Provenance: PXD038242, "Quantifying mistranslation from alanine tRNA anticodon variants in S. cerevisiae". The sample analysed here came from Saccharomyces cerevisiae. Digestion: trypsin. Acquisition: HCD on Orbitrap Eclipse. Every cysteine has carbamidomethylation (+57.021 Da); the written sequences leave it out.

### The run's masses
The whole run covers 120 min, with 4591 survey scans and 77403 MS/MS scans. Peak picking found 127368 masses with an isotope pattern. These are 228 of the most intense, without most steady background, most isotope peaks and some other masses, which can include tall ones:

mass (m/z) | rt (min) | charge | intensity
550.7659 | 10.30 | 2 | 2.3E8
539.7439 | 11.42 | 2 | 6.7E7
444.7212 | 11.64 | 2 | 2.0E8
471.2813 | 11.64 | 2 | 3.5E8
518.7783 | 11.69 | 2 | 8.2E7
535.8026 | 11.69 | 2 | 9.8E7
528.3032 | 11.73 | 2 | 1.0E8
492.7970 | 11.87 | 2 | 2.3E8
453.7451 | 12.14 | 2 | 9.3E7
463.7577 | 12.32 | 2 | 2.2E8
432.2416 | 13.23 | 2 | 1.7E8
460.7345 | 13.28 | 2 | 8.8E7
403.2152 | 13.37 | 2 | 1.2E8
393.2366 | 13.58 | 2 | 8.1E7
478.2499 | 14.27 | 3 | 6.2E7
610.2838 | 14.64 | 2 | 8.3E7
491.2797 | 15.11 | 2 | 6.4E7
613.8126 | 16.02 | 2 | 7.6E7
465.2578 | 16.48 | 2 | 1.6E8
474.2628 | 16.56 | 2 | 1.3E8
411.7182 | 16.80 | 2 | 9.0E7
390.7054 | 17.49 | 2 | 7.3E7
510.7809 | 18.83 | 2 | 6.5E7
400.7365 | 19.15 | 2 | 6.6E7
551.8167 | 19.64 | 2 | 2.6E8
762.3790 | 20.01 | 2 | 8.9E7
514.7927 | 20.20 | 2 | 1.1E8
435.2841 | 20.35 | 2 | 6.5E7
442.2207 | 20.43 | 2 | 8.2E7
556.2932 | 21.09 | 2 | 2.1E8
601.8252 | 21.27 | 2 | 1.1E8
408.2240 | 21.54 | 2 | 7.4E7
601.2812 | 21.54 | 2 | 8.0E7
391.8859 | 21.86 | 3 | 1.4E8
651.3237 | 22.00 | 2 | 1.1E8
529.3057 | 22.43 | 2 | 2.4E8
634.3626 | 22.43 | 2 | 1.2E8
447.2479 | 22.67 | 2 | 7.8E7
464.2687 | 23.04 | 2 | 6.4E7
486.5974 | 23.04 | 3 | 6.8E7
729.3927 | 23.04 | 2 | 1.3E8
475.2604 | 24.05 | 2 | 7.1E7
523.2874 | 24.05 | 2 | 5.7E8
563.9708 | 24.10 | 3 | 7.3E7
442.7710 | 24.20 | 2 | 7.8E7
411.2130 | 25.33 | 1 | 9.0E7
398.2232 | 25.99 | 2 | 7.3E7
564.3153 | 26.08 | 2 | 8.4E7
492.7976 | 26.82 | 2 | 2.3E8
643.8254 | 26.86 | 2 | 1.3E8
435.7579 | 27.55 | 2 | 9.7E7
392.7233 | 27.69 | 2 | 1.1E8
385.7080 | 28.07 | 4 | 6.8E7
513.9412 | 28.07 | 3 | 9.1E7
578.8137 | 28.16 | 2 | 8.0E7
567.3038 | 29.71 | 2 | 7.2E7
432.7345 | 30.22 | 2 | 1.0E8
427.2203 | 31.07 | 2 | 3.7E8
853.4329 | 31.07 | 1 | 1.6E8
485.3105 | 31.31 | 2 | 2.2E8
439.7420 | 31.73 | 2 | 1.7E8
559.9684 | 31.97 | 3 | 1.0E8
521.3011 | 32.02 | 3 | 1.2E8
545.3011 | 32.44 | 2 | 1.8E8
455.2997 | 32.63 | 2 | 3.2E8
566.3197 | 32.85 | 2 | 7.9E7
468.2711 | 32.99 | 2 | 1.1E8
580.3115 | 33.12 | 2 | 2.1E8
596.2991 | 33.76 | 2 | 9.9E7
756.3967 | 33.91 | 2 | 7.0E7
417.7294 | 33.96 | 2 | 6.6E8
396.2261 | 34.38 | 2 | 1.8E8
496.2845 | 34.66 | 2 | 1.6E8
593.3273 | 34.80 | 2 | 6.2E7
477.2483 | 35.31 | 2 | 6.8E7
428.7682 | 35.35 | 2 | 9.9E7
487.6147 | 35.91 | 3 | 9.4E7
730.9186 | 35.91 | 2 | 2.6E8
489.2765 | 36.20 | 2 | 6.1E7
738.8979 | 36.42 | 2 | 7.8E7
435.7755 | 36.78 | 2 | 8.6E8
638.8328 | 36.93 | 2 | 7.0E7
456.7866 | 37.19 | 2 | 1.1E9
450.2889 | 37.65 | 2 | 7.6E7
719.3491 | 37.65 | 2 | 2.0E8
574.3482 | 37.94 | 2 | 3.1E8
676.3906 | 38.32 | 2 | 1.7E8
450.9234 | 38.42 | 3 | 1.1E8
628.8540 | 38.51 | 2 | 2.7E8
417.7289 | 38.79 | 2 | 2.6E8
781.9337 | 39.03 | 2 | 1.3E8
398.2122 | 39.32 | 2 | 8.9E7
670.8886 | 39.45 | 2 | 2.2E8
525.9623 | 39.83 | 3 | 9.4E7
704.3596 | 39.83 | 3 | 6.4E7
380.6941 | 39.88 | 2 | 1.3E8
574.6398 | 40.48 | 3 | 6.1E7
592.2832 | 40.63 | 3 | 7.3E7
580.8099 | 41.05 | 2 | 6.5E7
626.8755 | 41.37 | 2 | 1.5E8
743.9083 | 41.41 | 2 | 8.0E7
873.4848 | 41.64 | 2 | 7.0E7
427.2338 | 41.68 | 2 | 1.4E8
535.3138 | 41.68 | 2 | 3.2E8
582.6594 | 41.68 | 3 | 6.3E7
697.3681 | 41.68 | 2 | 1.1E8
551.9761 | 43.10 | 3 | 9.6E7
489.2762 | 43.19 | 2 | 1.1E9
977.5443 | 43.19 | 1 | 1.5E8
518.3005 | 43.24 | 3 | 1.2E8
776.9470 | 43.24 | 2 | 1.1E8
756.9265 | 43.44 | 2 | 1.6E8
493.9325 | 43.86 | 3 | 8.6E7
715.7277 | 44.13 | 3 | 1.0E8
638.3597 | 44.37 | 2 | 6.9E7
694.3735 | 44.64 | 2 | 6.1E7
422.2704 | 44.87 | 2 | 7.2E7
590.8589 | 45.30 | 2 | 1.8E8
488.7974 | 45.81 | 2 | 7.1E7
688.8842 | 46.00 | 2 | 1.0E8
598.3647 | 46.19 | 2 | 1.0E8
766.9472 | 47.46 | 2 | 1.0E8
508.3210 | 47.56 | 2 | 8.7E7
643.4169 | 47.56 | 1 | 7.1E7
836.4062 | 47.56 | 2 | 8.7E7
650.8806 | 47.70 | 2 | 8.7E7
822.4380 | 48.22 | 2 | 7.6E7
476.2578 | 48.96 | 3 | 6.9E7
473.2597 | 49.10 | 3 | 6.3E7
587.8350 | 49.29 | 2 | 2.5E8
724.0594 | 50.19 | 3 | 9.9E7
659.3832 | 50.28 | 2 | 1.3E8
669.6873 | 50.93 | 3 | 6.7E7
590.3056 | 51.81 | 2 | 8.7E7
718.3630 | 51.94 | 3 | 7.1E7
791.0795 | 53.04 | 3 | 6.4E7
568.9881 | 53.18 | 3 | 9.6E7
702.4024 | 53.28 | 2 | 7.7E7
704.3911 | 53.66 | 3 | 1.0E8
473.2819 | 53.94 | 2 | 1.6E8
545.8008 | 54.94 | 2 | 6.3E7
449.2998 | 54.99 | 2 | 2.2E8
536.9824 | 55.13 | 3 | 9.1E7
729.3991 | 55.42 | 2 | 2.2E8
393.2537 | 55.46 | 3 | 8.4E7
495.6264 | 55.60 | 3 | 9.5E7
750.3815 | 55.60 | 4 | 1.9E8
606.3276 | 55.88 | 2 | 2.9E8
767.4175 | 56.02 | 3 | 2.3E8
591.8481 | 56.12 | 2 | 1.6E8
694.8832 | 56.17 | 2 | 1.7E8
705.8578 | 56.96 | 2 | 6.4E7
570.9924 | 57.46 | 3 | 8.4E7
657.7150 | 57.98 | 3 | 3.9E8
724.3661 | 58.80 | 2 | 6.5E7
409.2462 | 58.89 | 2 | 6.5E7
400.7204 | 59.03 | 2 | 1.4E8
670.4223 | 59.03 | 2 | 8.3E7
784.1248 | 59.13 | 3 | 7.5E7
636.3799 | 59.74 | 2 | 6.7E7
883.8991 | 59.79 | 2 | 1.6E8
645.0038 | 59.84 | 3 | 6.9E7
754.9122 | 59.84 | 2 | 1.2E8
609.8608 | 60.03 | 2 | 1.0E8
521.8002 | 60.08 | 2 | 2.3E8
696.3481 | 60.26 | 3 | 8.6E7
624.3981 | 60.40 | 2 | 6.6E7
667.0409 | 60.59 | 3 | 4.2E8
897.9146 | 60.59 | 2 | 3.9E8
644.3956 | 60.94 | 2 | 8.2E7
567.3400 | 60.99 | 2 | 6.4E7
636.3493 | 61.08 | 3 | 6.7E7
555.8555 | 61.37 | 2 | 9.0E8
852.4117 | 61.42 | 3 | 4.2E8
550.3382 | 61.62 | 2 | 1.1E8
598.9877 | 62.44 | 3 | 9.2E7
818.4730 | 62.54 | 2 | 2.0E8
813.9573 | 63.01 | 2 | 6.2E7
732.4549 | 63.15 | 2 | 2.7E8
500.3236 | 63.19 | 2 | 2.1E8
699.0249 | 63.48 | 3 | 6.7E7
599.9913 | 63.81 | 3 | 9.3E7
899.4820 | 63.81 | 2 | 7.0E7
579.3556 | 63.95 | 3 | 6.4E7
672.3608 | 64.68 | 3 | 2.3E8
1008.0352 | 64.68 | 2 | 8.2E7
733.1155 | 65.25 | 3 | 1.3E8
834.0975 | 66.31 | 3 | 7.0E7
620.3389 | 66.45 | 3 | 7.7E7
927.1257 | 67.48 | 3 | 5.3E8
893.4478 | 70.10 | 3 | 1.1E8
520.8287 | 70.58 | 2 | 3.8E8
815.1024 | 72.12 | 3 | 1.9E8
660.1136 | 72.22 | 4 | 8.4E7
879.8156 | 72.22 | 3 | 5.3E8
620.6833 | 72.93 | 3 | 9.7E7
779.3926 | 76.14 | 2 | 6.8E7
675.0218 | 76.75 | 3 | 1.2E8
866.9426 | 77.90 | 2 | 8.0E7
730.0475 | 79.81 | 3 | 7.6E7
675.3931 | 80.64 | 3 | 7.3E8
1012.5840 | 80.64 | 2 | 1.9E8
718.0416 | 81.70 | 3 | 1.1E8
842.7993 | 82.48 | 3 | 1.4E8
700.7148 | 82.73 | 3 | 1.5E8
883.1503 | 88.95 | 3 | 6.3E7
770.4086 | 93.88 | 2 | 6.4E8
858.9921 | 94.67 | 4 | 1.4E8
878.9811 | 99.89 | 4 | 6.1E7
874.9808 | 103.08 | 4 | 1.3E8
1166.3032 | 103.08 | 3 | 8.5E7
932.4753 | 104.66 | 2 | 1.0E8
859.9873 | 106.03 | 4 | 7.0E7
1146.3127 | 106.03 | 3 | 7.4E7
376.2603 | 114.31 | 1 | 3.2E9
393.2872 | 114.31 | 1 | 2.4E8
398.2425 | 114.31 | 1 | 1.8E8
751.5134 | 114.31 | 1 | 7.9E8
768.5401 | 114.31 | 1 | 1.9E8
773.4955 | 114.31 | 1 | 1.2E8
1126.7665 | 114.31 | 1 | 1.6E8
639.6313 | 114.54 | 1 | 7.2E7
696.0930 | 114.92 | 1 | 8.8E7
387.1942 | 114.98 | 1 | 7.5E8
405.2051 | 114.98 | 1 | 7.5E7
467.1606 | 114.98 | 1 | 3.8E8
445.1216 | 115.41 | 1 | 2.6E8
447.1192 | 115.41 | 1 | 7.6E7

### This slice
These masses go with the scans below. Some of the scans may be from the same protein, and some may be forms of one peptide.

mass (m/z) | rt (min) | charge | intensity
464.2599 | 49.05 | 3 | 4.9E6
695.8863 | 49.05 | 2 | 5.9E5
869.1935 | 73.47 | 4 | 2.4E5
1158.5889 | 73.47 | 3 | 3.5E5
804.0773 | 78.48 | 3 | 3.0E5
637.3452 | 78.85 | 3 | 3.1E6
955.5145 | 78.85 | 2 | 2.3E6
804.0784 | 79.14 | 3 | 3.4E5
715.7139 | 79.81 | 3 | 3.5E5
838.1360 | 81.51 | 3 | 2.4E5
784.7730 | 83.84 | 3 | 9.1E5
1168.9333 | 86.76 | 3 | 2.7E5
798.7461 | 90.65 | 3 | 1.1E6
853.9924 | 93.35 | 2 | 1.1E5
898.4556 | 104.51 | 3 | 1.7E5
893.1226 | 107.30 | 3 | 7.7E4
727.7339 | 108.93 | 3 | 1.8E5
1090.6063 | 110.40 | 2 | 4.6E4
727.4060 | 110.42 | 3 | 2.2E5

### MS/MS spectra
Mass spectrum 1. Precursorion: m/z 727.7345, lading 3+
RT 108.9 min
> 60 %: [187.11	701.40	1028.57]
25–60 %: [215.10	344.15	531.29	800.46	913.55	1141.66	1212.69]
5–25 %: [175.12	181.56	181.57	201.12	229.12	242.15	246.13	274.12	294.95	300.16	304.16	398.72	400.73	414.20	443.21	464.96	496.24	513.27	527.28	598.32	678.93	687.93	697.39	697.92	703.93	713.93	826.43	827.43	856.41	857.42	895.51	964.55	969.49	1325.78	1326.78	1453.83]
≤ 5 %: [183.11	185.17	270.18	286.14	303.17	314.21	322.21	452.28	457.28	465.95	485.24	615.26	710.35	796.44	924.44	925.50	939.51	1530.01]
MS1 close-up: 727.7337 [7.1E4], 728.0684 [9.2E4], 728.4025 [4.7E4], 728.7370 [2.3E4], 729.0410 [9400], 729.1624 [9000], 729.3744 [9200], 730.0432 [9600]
Peak labels: [(187.11, "a2"), (701.40, "y5"), (1028.57, "y8"), (1212.69, "y10"), (1141.66, "y9"), (344.15, "b3"), (215.10, "b2"), (800.46, "y6"), (531.29, "y4"), (913.55, "y7"), (414.20, "N(+0.98)GLQ internal"), (1326.78, "y11 M+1"), (1325.78, "y11"), (527.28, "K(+42.01)NIE internal"), (175.12, "y1"), (304.16, "y2"), (856.41, "b8"), (242.15, "LQ internal"), (201.12, "VE-CO internal"), (300.16, "ALD internal"), (969.49, "b9"), (229.12, "VE internal"), (1453.83, "y12"), (400.73, "y6++"), (443.21, "b4"), (615.26, "b6"), (939.51, "b17++"), (270.18, "VK(+42.01) internal"), (286.14, "N(+0.98)GL internal"), (457.28, "y7++")]
Top candidate: DVEVN(+0.98)GLQIALDLVK(+42.01)NIER
Confidence: highly likely, 90%
From: Exportin-1 (CRM1, P30822)

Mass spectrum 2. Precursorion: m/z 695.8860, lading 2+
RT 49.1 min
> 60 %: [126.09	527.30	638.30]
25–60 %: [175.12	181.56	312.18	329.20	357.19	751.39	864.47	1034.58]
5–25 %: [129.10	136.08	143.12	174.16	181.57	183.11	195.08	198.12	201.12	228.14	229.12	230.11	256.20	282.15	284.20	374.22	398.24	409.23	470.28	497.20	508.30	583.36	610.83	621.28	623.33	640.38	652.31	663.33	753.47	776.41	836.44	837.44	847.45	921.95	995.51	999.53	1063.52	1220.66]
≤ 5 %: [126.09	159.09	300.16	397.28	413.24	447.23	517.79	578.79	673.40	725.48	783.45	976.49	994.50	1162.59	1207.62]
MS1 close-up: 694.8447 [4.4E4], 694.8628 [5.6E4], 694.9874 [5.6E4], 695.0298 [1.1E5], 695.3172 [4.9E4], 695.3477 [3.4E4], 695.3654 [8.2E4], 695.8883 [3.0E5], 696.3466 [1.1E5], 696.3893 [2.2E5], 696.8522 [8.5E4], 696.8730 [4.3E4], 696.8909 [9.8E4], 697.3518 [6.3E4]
Peak labels: [(638.30, "y5"), (527.30, "b3"), (126.09, "imm. K(ac)-NH3"), (312.18, "y2"), (329.20, "a2"), (1034.58, "y8"), (864.47, "y7"), (751.39, "y6"), (357.19, "b2"), (175.12, "y1"), (640.38, "b4"), (1220.66, "y9"), (847.45, "y7-NH3"), (284.20, "K(+42.01)L internal"), (143.12, "a1"), (610.83, "y9++"), (621.28, "y5-NH3"), (753.47, "b5"), (583.36, "WK(+42.01)LL internal"), (256.20, "K(+42.01)L-CO internal"), (470.28, "WK(+42.01)L internal"), (397.28, "K(+42.01)LL internal"), (517.79, "y8++"), (159.09, "imm. W")]
Top candidate: K(+42.01)WK(+42.01)LLPNDHR
Confidence: highly likely, 90%
From: Exportin-1 (CRM1, P30822)

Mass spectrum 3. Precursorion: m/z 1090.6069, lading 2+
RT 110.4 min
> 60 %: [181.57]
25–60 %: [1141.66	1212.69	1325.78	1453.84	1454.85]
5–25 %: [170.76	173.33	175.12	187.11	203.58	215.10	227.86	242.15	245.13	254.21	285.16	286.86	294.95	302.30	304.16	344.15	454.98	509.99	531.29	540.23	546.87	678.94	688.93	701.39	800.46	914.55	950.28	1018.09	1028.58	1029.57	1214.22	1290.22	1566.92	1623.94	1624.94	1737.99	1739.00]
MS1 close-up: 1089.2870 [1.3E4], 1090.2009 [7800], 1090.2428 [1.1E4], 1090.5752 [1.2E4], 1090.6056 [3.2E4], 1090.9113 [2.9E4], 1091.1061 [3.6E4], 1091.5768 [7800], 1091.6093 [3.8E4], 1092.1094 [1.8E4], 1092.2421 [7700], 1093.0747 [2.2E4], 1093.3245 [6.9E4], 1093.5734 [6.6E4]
Compared with scan 1, this peptide measures about 0.98 Da lighter. Shared peaks include that scan's y4, y5, y6, y8, y9, y10, y11 and y12.
Peak labels: [(1212.69, "y10"), (1454.85, "y12 M+1"), (1141.66, "y9"), (1325.78, "y11"), (1453.84, "y12"), (344.15, "b3"), (1028.58, "y8"), (187.11, "a2"), (1624.94, "y14 M+1"), (1623.94, "y14"), (701.39, "y5"), (215.10, "b2"), (800.46, "y6"), (175.12, "y1"), (242.15, "LQ internal"), (531.29, "y4"), (1566.92, "y13"), (1737.99, "y15"), (304.16, "y2"), (285.16, "K(+42.01)N internal"), (540.23, "b5-NH3")]
Top candidate: DVEVNGLQIALDLVK(+42.01)NIER
Confidence: almost certain, 99%
From: Exportin-1 (CRM1, P30822)

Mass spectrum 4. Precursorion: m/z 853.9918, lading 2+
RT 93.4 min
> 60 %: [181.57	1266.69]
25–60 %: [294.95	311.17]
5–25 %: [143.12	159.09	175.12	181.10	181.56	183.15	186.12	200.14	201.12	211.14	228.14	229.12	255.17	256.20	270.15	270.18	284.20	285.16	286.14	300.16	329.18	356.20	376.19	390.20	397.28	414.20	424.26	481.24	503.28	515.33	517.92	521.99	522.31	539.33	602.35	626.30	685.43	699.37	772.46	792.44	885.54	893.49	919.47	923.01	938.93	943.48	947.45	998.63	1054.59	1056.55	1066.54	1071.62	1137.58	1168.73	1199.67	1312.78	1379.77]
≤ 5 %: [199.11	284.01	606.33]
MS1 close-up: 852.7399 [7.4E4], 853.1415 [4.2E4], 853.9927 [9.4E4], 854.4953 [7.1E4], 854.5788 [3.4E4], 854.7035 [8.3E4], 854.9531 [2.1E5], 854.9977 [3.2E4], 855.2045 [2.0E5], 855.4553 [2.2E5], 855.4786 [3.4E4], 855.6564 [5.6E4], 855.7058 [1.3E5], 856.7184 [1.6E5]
Peak labels: [(885.54, "y7"), (998.63, "y8"), (229.12, "b2"), (602.35, "y5"), (143.12, "imm. K(ac)"), (503.28, "y4"), (1168.73, "y9"), (772.46, "y6"), (201.12, "a2"), (390.20, "y3"), (376.19, "b3")]
Top candidate: VEFYK(+42.01)LLK(+42.01)VINEK
Confidence: about even, 40%
Lower-ranked matches: anything else (about even, 60%)
From: Exportin-1 (CRM1, P30822), if the peptide is right

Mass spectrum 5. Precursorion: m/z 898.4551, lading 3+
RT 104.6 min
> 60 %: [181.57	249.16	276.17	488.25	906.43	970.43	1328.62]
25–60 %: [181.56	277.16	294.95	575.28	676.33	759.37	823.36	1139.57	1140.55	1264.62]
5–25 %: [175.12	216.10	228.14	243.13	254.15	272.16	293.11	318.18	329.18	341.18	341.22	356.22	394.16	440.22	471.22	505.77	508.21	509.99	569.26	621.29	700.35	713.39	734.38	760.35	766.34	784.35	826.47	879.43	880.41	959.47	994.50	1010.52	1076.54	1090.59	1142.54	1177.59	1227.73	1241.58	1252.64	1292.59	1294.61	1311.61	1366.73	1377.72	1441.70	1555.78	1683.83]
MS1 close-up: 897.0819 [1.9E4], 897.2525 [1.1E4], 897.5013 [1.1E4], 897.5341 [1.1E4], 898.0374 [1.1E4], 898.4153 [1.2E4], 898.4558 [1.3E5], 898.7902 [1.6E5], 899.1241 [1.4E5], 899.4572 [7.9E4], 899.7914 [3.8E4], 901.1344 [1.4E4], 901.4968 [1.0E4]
Peak labels: [(276.17, "y2"), (249.16, "a2"), (488.25, "y4"), (970.43, "y8"), (1328.62, "y11"), (906.43, "y8-CH4SO"), (676.33, "y6"), (823.36, "y7"), (575.28, "y5"), (1264.62, "y11-CH4SO"), (1140.55, "y9"), (1139.57, "b9"), (277.16, "b2"), (759.37, "y7-CH4SO"), (1241.58, "y10"), (621.29, "y10++"), (880.41, "b7-NH3"), (1010.52, "b8"), (1252.64, "b10"), (1441.70, "y12"), (1177.59, "y10-CH4SO"), (243.13, "LE internal"), (293.11, "YE internal"), (440.22, "b3"), (1076.54, "y9-CH4SO"), (784.35, "b6"), (1683.83, "y14"), (216.10, "TN internal"), (766.34, "b6-H2O"), (329.18, "TNI internal"), (356.22, "ILE internal"), (175.12, "y1"), (228.14, "NI internal"), (569.26, "b4"), (508.21, "YETN internal"), (471.22, "y4-NH3"), (394.16, "YET internal"), (341.22, "NIL internal"), (318.18, "K(+42.01)F internal"), (272.16, "TK(+42.01) internal"), (879.43, "b7-H2O"), (254.15, "TK(+42.01)-H2O internal")]
Top candidate: YIYETNILELLSTK(+42.01)FM(+15.99)TSPDTR
Confidence: almost certain, 99%
From: Exportin-1 (CRM1, P30822)

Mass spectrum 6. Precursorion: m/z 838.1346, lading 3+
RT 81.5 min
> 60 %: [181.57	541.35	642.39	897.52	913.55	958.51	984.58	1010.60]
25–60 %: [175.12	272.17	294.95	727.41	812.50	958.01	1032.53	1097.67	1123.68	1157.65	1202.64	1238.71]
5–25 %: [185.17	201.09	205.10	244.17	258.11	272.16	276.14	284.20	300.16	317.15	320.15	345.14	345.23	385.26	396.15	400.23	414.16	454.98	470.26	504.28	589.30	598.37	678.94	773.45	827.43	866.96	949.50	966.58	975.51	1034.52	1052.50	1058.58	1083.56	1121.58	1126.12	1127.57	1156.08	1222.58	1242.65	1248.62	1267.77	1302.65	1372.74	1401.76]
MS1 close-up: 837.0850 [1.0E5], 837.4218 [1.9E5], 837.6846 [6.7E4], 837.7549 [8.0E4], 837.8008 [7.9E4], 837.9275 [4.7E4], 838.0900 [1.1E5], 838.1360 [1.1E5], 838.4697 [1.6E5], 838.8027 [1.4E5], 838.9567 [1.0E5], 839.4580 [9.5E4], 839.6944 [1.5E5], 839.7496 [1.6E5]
Peak labels: [(984.58, "y8"), (541.35, "y4"), (642.39, "y5"), (913.55, "y7"), (175.12, "y1"), (812.50, "y6"), (1097.67, "y9"), (258.11, "AEG internal"), (1267.77, "y11"), (1302.65, "b14"), (284.20, "GLI internal"), (272.16, "ISA internal"), (470.26, "TK(+42.01)TP internal"), (589.30, "b6"), (966.58, "y8-H2O"), (300.16, "EGL internal")]
Top candidate: AVSSMISAQVAAEGLIATK(+42.01)TPK(+42.01)VR
Confidence: about even, 40%
Lower-ranked matches: anything else (about even, 60%)
From: Exportin-1 (CRM1, P30822), if the peptide is right

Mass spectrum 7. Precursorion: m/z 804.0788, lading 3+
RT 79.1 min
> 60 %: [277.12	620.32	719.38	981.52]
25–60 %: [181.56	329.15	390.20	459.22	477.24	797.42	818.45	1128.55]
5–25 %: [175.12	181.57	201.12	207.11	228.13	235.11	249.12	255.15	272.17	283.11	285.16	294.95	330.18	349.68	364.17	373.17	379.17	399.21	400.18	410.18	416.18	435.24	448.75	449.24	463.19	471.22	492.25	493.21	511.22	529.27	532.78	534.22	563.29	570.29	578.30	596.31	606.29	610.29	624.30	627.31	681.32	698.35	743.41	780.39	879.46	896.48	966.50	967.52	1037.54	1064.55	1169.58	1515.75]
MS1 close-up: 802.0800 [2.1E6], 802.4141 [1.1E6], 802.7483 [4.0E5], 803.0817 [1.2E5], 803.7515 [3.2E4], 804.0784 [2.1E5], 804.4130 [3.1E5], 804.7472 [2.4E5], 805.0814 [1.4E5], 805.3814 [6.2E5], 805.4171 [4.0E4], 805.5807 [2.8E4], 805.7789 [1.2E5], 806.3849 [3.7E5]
Peak labels: [(719.38, "y6"), (620.32, "y5"), (981.52, "y8"), (818.45, "y7"), (390.20, "b7-H2O++"), (797.42, "b7"), (1128.55, "y9"), (896.48, "b8"), (1064.55, "y9-CH4SO"), (272.17, "y2"), (780.39, "b7-NH3"), (627.31, "b5"), (698.35, "b6"), (435.24, "y3"), (1169.58, "b11"), (175.12, "y1"), (967.52, "b9"), (879.46, "b8-NH3"), (681.32, "b6-NH3"), (228.13, "b2"), (563.29, "y4"), (471.22, "DNK(+42.01)A internal"), (400.18, "K(+42.01)DN internal"), (610.29, "b5-NH3"), (448.75, "b8++"), (399.21, "b7++"), (285.16, "NK(+42.01) internal"), (255.15, "y2-NH3"), (349.68, "b6++"), (463.19, "SDIM(+15.99) internal"), (410.18, "M(+15.99)YV internal"), (373.17, "VASD internal"), (570.29, "K(+42.01)DNK(+42.01) internal"), (1037.54, "b10-NH3")]
Top candidate: GK(+42.01)DNK(+42.01)AVVASDIM(+15.99)YVVGQYPR
Confidence: highly likely, 85%
Lower-ranked matches: anything else (less likely, 15%)
From: Exportin-1 (CRM1, P30822)

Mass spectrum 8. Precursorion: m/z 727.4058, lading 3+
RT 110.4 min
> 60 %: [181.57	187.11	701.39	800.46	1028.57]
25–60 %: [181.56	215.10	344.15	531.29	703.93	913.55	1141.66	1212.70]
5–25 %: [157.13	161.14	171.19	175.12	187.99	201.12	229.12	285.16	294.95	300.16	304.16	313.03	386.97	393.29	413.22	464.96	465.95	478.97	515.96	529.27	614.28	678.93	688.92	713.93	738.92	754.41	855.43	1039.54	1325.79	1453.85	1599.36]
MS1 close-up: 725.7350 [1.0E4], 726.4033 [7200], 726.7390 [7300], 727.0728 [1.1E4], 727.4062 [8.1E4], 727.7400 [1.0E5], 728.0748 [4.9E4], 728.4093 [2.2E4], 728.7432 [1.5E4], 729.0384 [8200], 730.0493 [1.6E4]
Same neutral mass as scan 3, at another charge and at about the same time. Recurring here: scan 3's y4, y5, y6, y8, y9, y10, y11 and y12.
Peak labels: [(187.11, "a2"), (701.39, "y5"), (800.46, "y6"), (1028.57, "y8"), (344.15, "b3"), (1141.66, "y9"), (1212.70, "y10"), (215.10, "b2"), (531.29, "y4"), (913.55, "y7"), (175.12, "y1"), (304.16, "y2"), (285.16, "K(+42.01)N internal"), (1325.79, "y11"), (300.16, "ALD internal"), (1039.54, "b10"), (855.43, "b8"), (614.28, "b6"), (201.12, "VE-CO internal"), (1453.85, "y12"), (413.22, "NGLQ internal"), (229.12, "VE internal")]
Top candidate: DVEVNGLQIALDLVK(+42.01)NIER
Confidence: almost certain, 99%
From: Exportin-1 (CRM1, P30822)

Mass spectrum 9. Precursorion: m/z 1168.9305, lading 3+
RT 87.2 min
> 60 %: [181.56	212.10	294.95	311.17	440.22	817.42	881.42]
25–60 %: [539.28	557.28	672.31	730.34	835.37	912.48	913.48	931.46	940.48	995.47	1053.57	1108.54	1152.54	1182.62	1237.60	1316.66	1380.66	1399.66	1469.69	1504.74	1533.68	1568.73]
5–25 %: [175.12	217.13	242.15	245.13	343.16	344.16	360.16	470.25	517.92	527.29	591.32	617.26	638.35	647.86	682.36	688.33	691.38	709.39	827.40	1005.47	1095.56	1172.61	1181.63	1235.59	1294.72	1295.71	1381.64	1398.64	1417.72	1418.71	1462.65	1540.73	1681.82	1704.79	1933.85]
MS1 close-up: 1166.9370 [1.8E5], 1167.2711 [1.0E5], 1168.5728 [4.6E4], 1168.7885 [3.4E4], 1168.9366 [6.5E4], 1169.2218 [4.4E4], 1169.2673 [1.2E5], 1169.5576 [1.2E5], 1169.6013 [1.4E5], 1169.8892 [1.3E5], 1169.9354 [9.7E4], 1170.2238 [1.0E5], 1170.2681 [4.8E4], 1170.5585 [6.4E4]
Peak labels: [(881.42, "y6"), (817.42, "y6-CH4SO"), (940.48, "b9"), (1053.57, "b10"), (995.47, "y7"), (1316.66, "y12-CH4SO"), (1504.74, "y14-CH4SO"), (931.46, "y7-CH4SO"), (1568.73, "y14"), (1380.66, "y12"), (730.34, "b7"), (1182.62, "b11 M+1"), (913.48, "a9 M+1"), (912.48, "a9"), (1108.54, "y8"), (175.12, "y1"), (1181.63, "b11"), (591.32, "y4-CH4SO"), (1294.72, "b12"), (617.26, "PATEMS internal"), (1172.61, "y10-CH4SO"), (344.16, "GSQA internal"), (827.40, "b8"), (242.15, "GAL internal"), (1681.82, "y15")]
Top candidate: LPATEMSPLIQLSVGSQAISTGSGALNPEYM(+15.99)K(+42.01)R
Confidence: highly likely, 85%
Lower-ranked matches: anything else (less likely, 15%)
From: Exportin-1 (CRM1, P30822)

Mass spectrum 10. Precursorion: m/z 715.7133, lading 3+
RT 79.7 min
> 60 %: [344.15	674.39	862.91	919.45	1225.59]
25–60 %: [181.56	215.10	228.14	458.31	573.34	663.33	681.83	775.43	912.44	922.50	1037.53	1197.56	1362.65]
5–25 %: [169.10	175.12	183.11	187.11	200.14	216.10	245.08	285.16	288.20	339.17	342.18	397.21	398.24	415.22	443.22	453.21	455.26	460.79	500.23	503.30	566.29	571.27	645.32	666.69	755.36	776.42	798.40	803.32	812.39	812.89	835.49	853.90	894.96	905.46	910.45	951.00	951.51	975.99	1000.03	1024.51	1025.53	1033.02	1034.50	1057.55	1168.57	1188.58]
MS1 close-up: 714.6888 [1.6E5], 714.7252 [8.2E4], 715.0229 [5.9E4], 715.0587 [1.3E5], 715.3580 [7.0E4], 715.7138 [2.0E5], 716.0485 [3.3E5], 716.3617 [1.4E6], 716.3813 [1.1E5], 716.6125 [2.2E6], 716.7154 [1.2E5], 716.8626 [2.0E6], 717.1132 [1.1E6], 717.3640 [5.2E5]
Peak labels: [(1197.56, "y9"), (663.33, "y5"), (1034.50, "y8"), (175.12, "y1"), (951.51, "y14++ M+1"), (905.46, "y7"), (666.69, "y15+++"), (951.00, "y14++"), (288.20, "y2"), (645.32, "y5-H2O"), (835.49, "b6"), (503.30, "y4")]
Top candidate: FPLK(+42.01)K(+42.01)HIYEEICSQLR
Confidence: about even, 40%
Lower-ranked matches: anything else (about even, 60%)
From: Exportin-1 (CRM1, P30822), if the peptide is right

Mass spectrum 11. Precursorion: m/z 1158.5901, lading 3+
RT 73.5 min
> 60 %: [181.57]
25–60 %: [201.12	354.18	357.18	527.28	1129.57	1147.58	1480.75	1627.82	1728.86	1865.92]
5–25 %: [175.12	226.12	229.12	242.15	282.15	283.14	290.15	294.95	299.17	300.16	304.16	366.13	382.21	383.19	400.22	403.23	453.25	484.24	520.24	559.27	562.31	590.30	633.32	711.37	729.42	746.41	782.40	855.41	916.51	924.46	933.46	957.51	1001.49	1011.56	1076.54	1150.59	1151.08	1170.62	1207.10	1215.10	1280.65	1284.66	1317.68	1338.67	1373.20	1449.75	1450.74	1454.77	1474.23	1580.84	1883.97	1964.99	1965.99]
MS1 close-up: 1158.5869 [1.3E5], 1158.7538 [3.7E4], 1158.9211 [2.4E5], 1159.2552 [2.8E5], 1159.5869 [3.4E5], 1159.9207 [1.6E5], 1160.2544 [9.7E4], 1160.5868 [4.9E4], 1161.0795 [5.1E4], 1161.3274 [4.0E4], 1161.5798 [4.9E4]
Peak labels: [(201.12, "a2"), (1865.92, "y15"), (1728.86, "y14"), (354.18, "QPQ internal"), (1147.58, "y10"), (1480.75, "y12"), (1627.82, "y13"), (527.28, "b4"), (357.18, "b3"), (1129.57, "y10-H2O"), (175.12, "y1"), (1317.68, "y11"), (1076.54, "y9"), (1151.08, "y19-NH3++"), (299.17, "QK(+42.01) internal"), (520.24, "y4"), (746.41, "y6"), (1215.10, "y20-NH3++"), (229.12, "b2"), (453.25, "PQQV internal"), (226.12, "QP internal"), (916.51, "y8"), (1965.99, "y16 M+1"), (304.16, "y2"), (633.32, "y5"), (400.22, "QK(+42.01)T internal"), (933.46, "y15++"), (590.30, "PQQVH internal"), (382.21, "QK(+42.01)T-H2O internal"), (711.37, "b6-H2O"), (924.46, "y15-H2O++"), (1474.23, "y25++"), (1373.20, "y23++"), (242.15, "IQ internal"), (1150.59, "y19-H2O++"), (300.16, "ADL internal"), (1964.99, "y16"), (782.40, "b7-H2O")]
Top candidate: DIQK(+42.01)TTADLQPQQVHTFYK(+42.01)ACGIIISEER
Confidence: highly likely, 90%
From: Exportin-1 (CRM1, P30822)

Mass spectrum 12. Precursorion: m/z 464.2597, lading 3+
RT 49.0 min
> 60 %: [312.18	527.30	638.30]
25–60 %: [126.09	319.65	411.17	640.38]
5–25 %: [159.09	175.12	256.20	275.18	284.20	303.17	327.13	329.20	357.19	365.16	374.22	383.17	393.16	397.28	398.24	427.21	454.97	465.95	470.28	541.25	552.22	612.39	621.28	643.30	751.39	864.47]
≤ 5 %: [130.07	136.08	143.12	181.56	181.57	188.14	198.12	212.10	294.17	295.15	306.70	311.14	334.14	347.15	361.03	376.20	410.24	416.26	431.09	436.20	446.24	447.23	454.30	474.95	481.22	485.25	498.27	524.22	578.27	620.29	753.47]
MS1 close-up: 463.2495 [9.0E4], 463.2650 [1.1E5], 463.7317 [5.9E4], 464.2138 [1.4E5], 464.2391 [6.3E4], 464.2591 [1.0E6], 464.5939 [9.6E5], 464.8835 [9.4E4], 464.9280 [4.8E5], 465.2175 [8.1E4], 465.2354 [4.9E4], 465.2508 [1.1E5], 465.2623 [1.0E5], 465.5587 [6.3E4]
The same neutral mass as scan 2, in a different charge state and at about the same time. Recurring here: scan 2's b3, b4, b5, y1, y2, y5, y6 and y7.
Peak labels: [(527.30, "b3"), (638.30, "y5"), (312.18, "y2"), (126.09, "imm. K(ac)-NH3"), (319.65, "y5++"), (640.38, "b4"), (541.25, "y4"), (357.19, "b2"), (329.20, "a2"), (175.12, "y1"), (621.28, "y5-NH3"), (256.20, "K(+42.01)L-CO internal"), (751.39, "y6"), (284.20, "K(+42.01)L internal"), (159.09, "imm. W"), (470.28, "WK(+42.01)L internal"), (612.39, "a4"), (427.21, "y3"), (327.13, "PND internal"), (864.47, "y7"), (397.28, "K(+42.01)LL internal"), (311.14, "y5-NH3++"), (524.22, "y4-NH3"), (143.12, "a1"), (212.10, "PN internal"), (620.29, "y5-H2O"), (294.17, "y2-H2O"), (295.15, "y2-NH3"), (753.47, "b5"), (376.20, "y6++")]
Top candidate: K(+42.01)WK(+42.01)LLPNDHR
Confidence: highly likely, 90%
From: Exportin-1 (CRM1, P30822)

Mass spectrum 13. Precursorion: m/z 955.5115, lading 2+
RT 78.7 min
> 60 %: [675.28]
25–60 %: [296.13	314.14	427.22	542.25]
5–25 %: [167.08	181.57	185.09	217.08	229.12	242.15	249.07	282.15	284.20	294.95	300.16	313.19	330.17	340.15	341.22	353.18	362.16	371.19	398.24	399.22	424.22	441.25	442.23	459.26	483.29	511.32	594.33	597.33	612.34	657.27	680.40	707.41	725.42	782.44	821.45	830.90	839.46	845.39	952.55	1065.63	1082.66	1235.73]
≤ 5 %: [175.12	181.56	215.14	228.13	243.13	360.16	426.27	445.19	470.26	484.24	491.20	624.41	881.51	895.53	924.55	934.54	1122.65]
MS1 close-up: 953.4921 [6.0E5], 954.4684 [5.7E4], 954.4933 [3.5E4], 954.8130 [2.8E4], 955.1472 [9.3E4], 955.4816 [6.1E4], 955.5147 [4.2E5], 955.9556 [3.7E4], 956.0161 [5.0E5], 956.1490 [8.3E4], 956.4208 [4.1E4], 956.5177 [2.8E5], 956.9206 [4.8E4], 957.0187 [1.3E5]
Peak labels: [(675.28, "y6"), (314.14, "PSE internal"), (542.25, "PSELD internal"), (427.22, "PSEL internal"), (296.13, "PSE-H2O internal"), (612.34, "b5"), (594.33, "b5-H2O"), (353.18, "b3-H2O"), (952.55, "b9"), (845.39, "y7"), (725.42, "b6"), (313.19, "K(+42.01)AA internal"), (1065.63, "b10"), (424.22, "b4-H2O"), (839.46, "b8"), (282.15, "b2-H2O"), (657.27, "y6-H2O"), (249.07, "y2"), (371.19, "b3"), (185.09, "PS internal"), (300.16, "b2"), (362.16, "y3"), (1235.73, "b11"), (330.17, "SEL internal"), (217.08, "SE internal"), (707.41, "b6-H2O"), (483.29, "K(+42.01)AAK(+42.01) internal"), (229.12, "LD internal"), (341.22, "K(+42.01)IG internal"), (782.44, "b7"), (242.15, "K(+42.01)A internal"), (284.20, "K(+42.01)I internal"), (442.23, "b4"), (398.24, "K(+42.01)IGG internal"), (821.45, "b8-H2O"), (167.08, "PS-H2O internal"), (426.27, "AAK(+42.01)I internal"), (445.19, "SELD internal"), (228.13, "IGG internal"), (484.24, "K(+42.01)PSE internal"), (924.55, "a9"), (215.14, "EL-CO internal"), (934.54, "b9-H2O"), (243.13, "EL internal"), (491.20, "y4")]
Top candidate: EK(+42.01)AAK(+42.01)IGGLLK(+42.01)PSELDD
Confidence: highly likely, 90%
From: Exportin-1 (CRM1, P30822)

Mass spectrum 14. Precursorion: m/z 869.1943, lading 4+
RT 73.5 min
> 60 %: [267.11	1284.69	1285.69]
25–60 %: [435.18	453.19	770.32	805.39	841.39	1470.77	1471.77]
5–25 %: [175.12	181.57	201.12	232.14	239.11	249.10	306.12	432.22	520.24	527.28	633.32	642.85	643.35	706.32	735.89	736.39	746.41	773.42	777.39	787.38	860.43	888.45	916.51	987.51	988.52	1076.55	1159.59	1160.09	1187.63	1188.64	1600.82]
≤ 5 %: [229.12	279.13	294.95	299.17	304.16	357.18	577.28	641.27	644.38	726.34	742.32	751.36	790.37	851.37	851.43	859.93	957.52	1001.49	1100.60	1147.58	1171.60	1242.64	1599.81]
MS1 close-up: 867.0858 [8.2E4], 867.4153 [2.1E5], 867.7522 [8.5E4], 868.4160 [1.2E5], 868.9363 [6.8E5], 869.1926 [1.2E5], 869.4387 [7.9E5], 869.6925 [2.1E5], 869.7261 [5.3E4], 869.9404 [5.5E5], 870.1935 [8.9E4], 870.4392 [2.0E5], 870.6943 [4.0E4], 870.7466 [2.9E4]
Peak labels: [(746.41, "y6"), (633.32, "y5"), (1160.09, "y19++ M+1"), (916.51, "y8"), (520.24, "y4"), (1159.59, "y19++"), (175.12, "y1"), (1076.55, "y9"), (201.12, "a2"), (527.28, "b4"), (1147.58, "y10"), (357.18, "b3"), (304.16, "y2"), (229.12, "b2")]
Top candidate: DIQK(+42.01)TTADLQPQQVHTFYK(+42.01)ACGIIISEER
Confidence: about even, 40%
Lower-ranked matches: anything else (about even, 60%)
From: Exportin-1 (CRM1, P30822), if the peptide is right

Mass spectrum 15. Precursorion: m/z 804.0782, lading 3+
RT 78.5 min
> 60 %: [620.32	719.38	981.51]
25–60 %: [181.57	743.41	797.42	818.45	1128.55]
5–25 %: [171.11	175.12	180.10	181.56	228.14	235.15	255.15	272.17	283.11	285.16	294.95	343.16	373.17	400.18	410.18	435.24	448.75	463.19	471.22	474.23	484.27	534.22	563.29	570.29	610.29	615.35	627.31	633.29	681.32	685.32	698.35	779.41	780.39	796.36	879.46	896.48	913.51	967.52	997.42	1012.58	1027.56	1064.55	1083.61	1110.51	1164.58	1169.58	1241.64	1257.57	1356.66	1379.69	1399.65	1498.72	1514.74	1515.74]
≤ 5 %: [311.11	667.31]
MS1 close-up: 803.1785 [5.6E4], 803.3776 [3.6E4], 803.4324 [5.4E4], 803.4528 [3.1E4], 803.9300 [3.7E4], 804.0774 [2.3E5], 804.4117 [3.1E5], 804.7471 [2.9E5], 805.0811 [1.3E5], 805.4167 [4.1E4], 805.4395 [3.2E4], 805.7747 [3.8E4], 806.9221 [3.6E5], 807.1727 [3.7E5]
The same precursor as scan 7. The peaks in common include that scan's y2, y3, y4, y5, y6, y7, y8 and y9.
Peak labels: [(719.38, "y6"), (620.32, "y5"), (981.51, "y8"), (818.45, "y7"), (797.42, "b7"), (1128.55, "y9"), (272.17, "y2"), (896.48, "b8"), (1064.55, "y9-CH4SO"), (780.39, "b7-NH3"), (435.24, "y3"), (698.35, "b6"), (1169.58, "b11"), (627.31, "b5"), (175.12, "y1"), (879.46, "b8-NH3"), (1515.74, "y13 M+1"), (228.14, "b2"), (570.29, "K(+42.01)DNK(+42.01) internal"), (463.19, "SDIM(+15.99) internal"), (400.18, "K(+42.01)DN internal"), (681.32, "b6-NH3"), (410.18, "M(+15.99)YV internal"), (373.17, "VASD internal"), (563.29, "y4"), (610.29, "b5-NH3"), (448.75, "b8++"), (484.27, "b9++"), (255.15, "y2-NH3"), (967.52, "b9"), (285.16, "NK(+42.01) internal"), (1241.64, "y10"), (283.11, "M(+15.99)Y-CO internal"), (1514.74, "y13"), (471.22, "DNK(+42.01)A internal"), (343.16, "b3"), (779.41, "b7-H2O"), (1356.66, "y11"), (171.11, "AV internal"), (311.11, "M(+15.99)Y internal")]
Top candidate: GK(+42.01)DNK(+42.01)AVVASDIM(+15.99)YVVGQYPR
Confidence: highly likely, 85%
Lower-ranked matches: anything else (less likely, 15%)
From: Exportin-1 (CRM1, P30822)

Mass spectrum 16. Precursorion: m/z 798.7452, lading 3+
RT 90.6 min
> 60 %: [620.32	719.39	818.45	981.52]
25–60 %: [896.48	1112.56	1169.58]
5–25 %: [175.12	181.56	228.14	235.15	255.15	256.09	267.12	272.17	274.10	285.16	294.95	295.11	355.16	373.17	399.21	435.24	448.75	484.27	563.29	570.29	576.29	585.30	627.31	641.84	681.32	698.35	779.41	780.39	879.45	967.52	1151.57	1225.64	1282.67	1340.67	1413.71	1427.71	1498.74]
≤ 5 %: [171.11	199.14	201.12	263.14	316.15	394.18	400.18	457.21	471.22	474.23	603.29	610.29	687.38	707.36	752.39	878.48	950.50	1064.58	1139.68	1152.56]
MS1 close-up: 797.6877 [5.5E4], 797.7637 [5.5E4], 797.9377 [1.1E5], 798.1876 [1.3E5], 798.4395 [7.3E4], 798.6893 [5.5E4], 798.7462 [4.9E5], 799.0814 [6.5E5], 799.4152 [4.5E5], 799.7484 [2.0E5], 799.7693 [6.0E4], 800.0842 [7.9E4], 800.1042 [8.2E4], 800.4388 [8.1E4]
Peak labels: [(620.32, "y5"), (719.39, "y6"), (981.52, "y8"), (818.45, "y7"), (1112.56, "y9"), (1169.58, "b11"), (896.48, "b8"), (272.17, "y2"), (448.75, "b8++"), (698.35, "b6"), (563.29, "y4"), (627.31, "b5"), (435.24, "y3"), (780.39, "b7-NH3"), (484.27, "b9++"), (373.17, "VASD internal"), (399.21, "b7++"), (641.84, "b12++"), (1282.67, "b12"), (255.15, "y2-NH3"), (879.45, "b8-NH3"), (1427.71, "y12"), (1413.71, "b13"), (967.52, "b9"), (235.15, "YV-CO internal"), (585.30, "b11++"), (1225.64, "y10"), (267.12, "MY-CO internal"), (274.10, "ASD internal"), (175.12, "y1"), (256.09, "ASD-H2O internal"), (681.32, "b6-NH3"), (1340.67, "y11"), (1498.74, "y13"), (779.41, "b7-H2O"), (295.11, "MY internal"), (570.29, "K(+42.01)DNK(+42.01) internal"), (576.29, "b11-H2O++"), (285.16, "NK(+42.01) internal"), (228.14, "b2"), (1151.57, "b11-H2O"), (263.14, "YV internal"), (610.29, "b5-NH3"), (171.11, "AV internal"), (471.22, "DNK(+42.01)A internal"), (400.18, "K(+42.01)DN internal"), (394.18, "MYV internal"), (1152.56, "b11-NH3"), (316.15, "SDI internal"), (603.29, "y5-NH3"), (457.21, "b4"), (878.48, "b8-H2O"), (950.50, "b9-NH3"), (707.36, "b13++"), (199.14, "VV internal")]
Top candidate: GK(+42.01)DNK(+42.01)AVVASDIMYVVGQYPR
Confidence: about even, 40%
Lower-ranked matches: (+42.01)-GKDNK(+42.01)AVVASDIMYVVGQYPR (less likely, 10%); anything else (about even, 50%)
From: Exportin-1 (CRM1, P30822), if the peptide is right

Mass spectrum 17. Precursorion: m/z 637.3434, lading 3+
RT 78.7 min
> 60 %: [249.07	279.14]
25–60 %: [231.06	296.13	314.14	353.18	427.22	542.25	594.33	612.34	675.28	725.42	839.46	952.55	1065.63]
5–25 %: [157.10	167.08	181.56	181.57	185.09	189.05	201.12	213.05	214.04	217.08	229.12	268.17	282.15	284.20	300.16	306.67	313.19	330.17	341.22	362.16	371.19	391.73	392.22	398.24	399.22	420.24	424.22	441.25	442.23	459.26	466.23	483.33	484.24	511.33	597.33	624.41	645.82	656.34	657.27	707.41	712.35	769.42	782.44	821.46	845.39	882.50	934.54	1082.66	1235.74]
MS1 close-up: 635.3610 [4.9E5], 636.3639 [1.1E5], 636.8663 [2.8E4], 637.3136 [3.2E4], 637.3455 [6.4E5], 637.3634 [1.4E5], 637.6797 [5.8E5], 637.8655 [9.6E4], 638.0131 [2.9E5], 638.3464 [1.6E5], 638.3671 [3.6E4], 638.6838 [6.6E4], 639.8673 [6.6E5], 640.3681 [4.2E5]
The same neutral mass as scan 13, in a different charge state and at about the same time. Recurring here: that scan's b8, b9, b10, b11, y2, y3, y6 and y7.
Peak labels: [(249.07, "y2"), (612.34, "b5"), (314.14, "PSE internal"), (296.13, "PSE-H2O internal"), (542.25, "PSELD internal"), (675.28, "y6"), (952.55, "b9"), (839.46, "b8"), (594.33, "b5-H2O"), (1065.63, "b10"), (725.42, "b6"), (353.18, "b3-H2O"), (427.22, "PSEL internal"), (231.06, "y2-H2O"), (229.12, "LD internal"), (1235.74, "b11"), (167.08, "PS-H2O internal"), (424.22, "b4-H2O"), (185.09, "PS internal"), (282.15, "b2-H2O"), (306.67, "b5++"), (284.20, "K(+42.01)I internal"), (707.41, "b6-H2O"), (391.73, "b7++"), (300.16, "b2"), (821.46, "b8-H2O"), (657.27, "y6-H2O"), (934.54, "b9-H2O"), (201.12, "LD-CO internal"), (371.19, "b3"), (157.10, "PS-CO internal"), (341.22, "K(+42.01)IG internal"), (484.24, "K(+42.01)PSE internal"), (420.24, "b8++"), (845.39, "y7"), (442.23, "b4"), (313.19, "K(+42.01)AA internal"), (268.17, "K(+42.01)P internal"), (782.44, "b7"), (217.08, "SE internal"), (330.17, "SEL internal"), (362.16, "y3"), (398.24, "K(+42.01)IGG internal")]
Top candidate: EK(+42.01)AAK(+42.01)IGGLLK(+42.01)PSELDD
Confidence: highly likely, 85%
Lower-ranked matches: anything else (less likely, 15%)
From: Exportin-1 (CRM1, P30822)

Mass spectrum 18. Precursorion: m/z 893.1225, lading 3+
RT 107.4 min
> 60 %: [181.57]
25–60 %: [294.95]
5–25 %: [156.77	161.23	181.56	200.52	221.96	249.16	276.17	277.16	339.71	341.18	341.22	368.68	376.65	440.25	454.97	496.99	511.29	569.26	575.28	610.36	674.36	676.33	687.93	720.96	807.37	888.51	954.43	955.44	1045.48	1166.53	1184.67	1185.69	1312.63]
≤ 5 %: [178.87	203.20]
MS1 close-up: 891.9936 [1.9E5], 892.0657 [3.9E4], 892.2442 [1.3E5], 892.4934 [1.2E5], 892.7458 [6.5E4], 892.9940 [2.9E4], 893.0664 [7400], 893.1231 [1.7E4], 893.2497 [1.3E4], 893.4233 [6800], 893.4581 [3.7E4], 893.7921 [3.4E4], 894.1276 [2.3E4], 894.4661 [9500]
Compared with scan 5, the neutral mass is about 16.00 Da lighter. The peaks in common include scan 5's b2, b4, y2, y5 and y6. Shifted by that mass: that scan's y7 to 807.37, y8 to 954.43, y11 to 1312.63.
Peak labels: [(954.43, "y8"), (575.28, "y5"), (249.16, "a2"), (276.17, "y2"), (807.37, "y7"), (1312.63, "y11"), (676.33, "y6"), (569.26, "b4"), (341.22, "NIL internal"), (277.16, "b2")]
Top candidate: YIYETNILELLSTK(+42.01)FMTSPDTR
Confidence: highly likely, 90%
From: Exportin-1 (CRM1, P30822)

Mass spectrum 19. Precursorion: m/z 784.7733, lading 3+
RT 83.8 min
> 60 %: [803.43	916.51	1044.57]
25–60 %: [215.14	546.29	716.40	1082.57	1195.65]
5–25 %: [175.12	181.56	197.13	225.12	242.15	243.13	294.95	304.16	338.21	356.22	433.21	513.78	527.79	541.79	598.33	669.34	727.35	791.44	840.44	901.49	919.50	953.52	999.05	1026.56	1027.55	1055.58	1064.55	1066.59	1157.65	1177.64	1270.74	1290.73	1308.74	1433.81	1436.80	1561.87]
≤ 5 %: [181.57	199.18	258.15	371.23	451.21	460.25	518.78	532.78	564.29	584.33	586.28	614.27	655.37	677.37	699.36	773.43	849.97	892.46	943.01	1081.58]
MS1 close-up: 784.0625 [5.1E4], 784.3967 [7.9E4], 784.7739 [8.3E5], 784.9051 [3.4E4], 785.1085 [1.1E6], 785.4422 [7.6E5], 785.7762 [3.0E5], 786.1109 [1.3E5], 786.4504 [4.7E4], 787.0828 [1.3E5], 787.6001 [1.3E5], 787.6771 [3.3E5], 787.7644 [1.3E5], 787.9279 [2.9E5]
Peak labels: [(803.43, "y6"), (916.51, "y7"), (1044.57, "y8"), (1195.65, "b10"), (215.14, "a2"), (1082.57, "b9"), (546.29, "y4"), (716.40, "y5"), (1157.65, "y9"), (243.13, "b2"), (1064.55, "b9-H2O"), (1177.64, "b10-H2O"), (1308.74, "b11"), (433.21, "y3"), (304.16, "y2"), (1027.55, "y8-NH3"), (513.78, "y8-H2O++"), (919.50, "b8"), (1055.58, "y17++"), (175.12, "y1"), (242.15, "IQ internal"), (901.49, "b8-H2O"), (541.79, "b9++"), (356.22, "b3"), (1433.81, "y11"), (1436.80, "b12"), (1290.73, "b11-H2O"), (1270.74, "y10"), (598.33, "b10++"), (338.21, "b3-H2O"), (999.05, "y16++"), (225.12, "b2-H2O"), (1026.56, "y8-H2O"), (1561.87, "y12"), (791.44, "b7"), (849.97, "y13++"), (451.21, "NAHQ internal"), (532.78, "b9-H2O++"), (371.23, "LSK(+42.01) internal"), (258.15, "SK(+42.01) internal"), (460.25, "b8++"), (773.43, "b7-H2O")]
Top candidate: ELLLNAHQYLIQLSK(+42.01)IEER
Confidence: almost certain, 99%
From: Exportin-1 (CRM1, P30822)

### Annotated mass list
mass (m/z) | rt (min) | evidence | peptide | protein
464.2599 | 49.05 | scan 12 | K(+42.01)WK(+42.01)LLPNDHR | CRM1
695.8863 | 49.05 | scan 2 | K(+42.01)WK(+42.01)LLPNDHR | CRM1
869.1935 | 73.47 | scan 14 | DIQK(+42.01)TTADLQPQQVHTFYK(+42.01)ACGIIISEER (only a guess) | CRM1, if the peptide is right
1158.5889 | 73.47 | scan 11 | DIQK(+42.01)TTADLQPQQVHTFYK(+42.01)ACGIIISEER | CRM1
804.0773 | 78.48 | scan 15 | GK(+42.01)DNK(+42.01)AVVASDIM(+15.99)YVVGQYPR | CRM1
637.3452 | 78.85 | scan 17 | EK(+42.01)AAK(+42.01)IGGLLK(+42.01)PSELDD | CRM1
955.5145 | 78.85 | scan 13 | EK(+42.01)AAK(+42.01)IGGLLK(+42.01)PSELDD | CRM1
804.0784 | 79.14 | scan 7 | GK(+42.01)DNK(+42.01)AVVASDIM(+15.99)YVVGQYPR | CRM1
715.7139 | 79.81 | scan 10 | FPLK(+42.01)K(+42.01)HIYEEICSQLR (only a guess) | CRM1, if the peptide is right
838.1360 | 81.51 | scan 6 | AVSSMISAQVAAEGLIATK(+42.01)TPK(+42.01)VR (only a guess) | CRM1, if the peptide is right
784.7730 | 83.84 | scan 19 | ELLLNAHQYLIQLSK(+42.01)IEER | CRM1
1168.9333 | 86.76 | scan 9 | LPATEMSPLIQLSVGSQAISTGSGALNPEYM(+15.99)K(+42.01)R | CRM1
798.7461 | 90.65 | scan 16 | GK(+42.01)DNK(+42.01)AVVASDIMYVVGQYPR (only a guess) | CRM1, if the peptide is right
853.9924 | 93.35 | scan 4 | VEFYK(+42.01)LLK(+42.01)VINEK (only a guess) | CRM1, if the peptide is right
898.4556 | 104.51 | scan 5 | YIYETNILELLSTK(+42.01)FM(+15.99)TSPDTR | CRM1
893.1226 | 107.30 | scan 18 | YIYETNILELLSTK(+42.01)FMTSPDTR | CRM1
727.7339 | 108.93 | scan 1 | DVEVN(+0.98)GLQIALDLVK(+42.01)NIER | CRM1
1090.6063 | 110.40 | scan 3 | DVEVNGLQIALDLVK(+42.01)NIER | CRM1
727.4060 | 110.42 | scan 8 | DVEVNGLQIALDLVK(+42.01)NIER | CRM1

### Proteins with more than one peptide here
- Scans 1, 2, 3, 5, 7, 8, 9, 11, 12, 13, 15, 17, 18 and 19: 8 peptides of Exportin-1 (CRM1, P30822). These scans cover residues 78-87, 228-249, 338-356, 380-412, 544-564, 628-656, 899-917 and 1068-1084 of its 1084 residues. Scans 4, 6, 10, 14 and 16 may belong here too.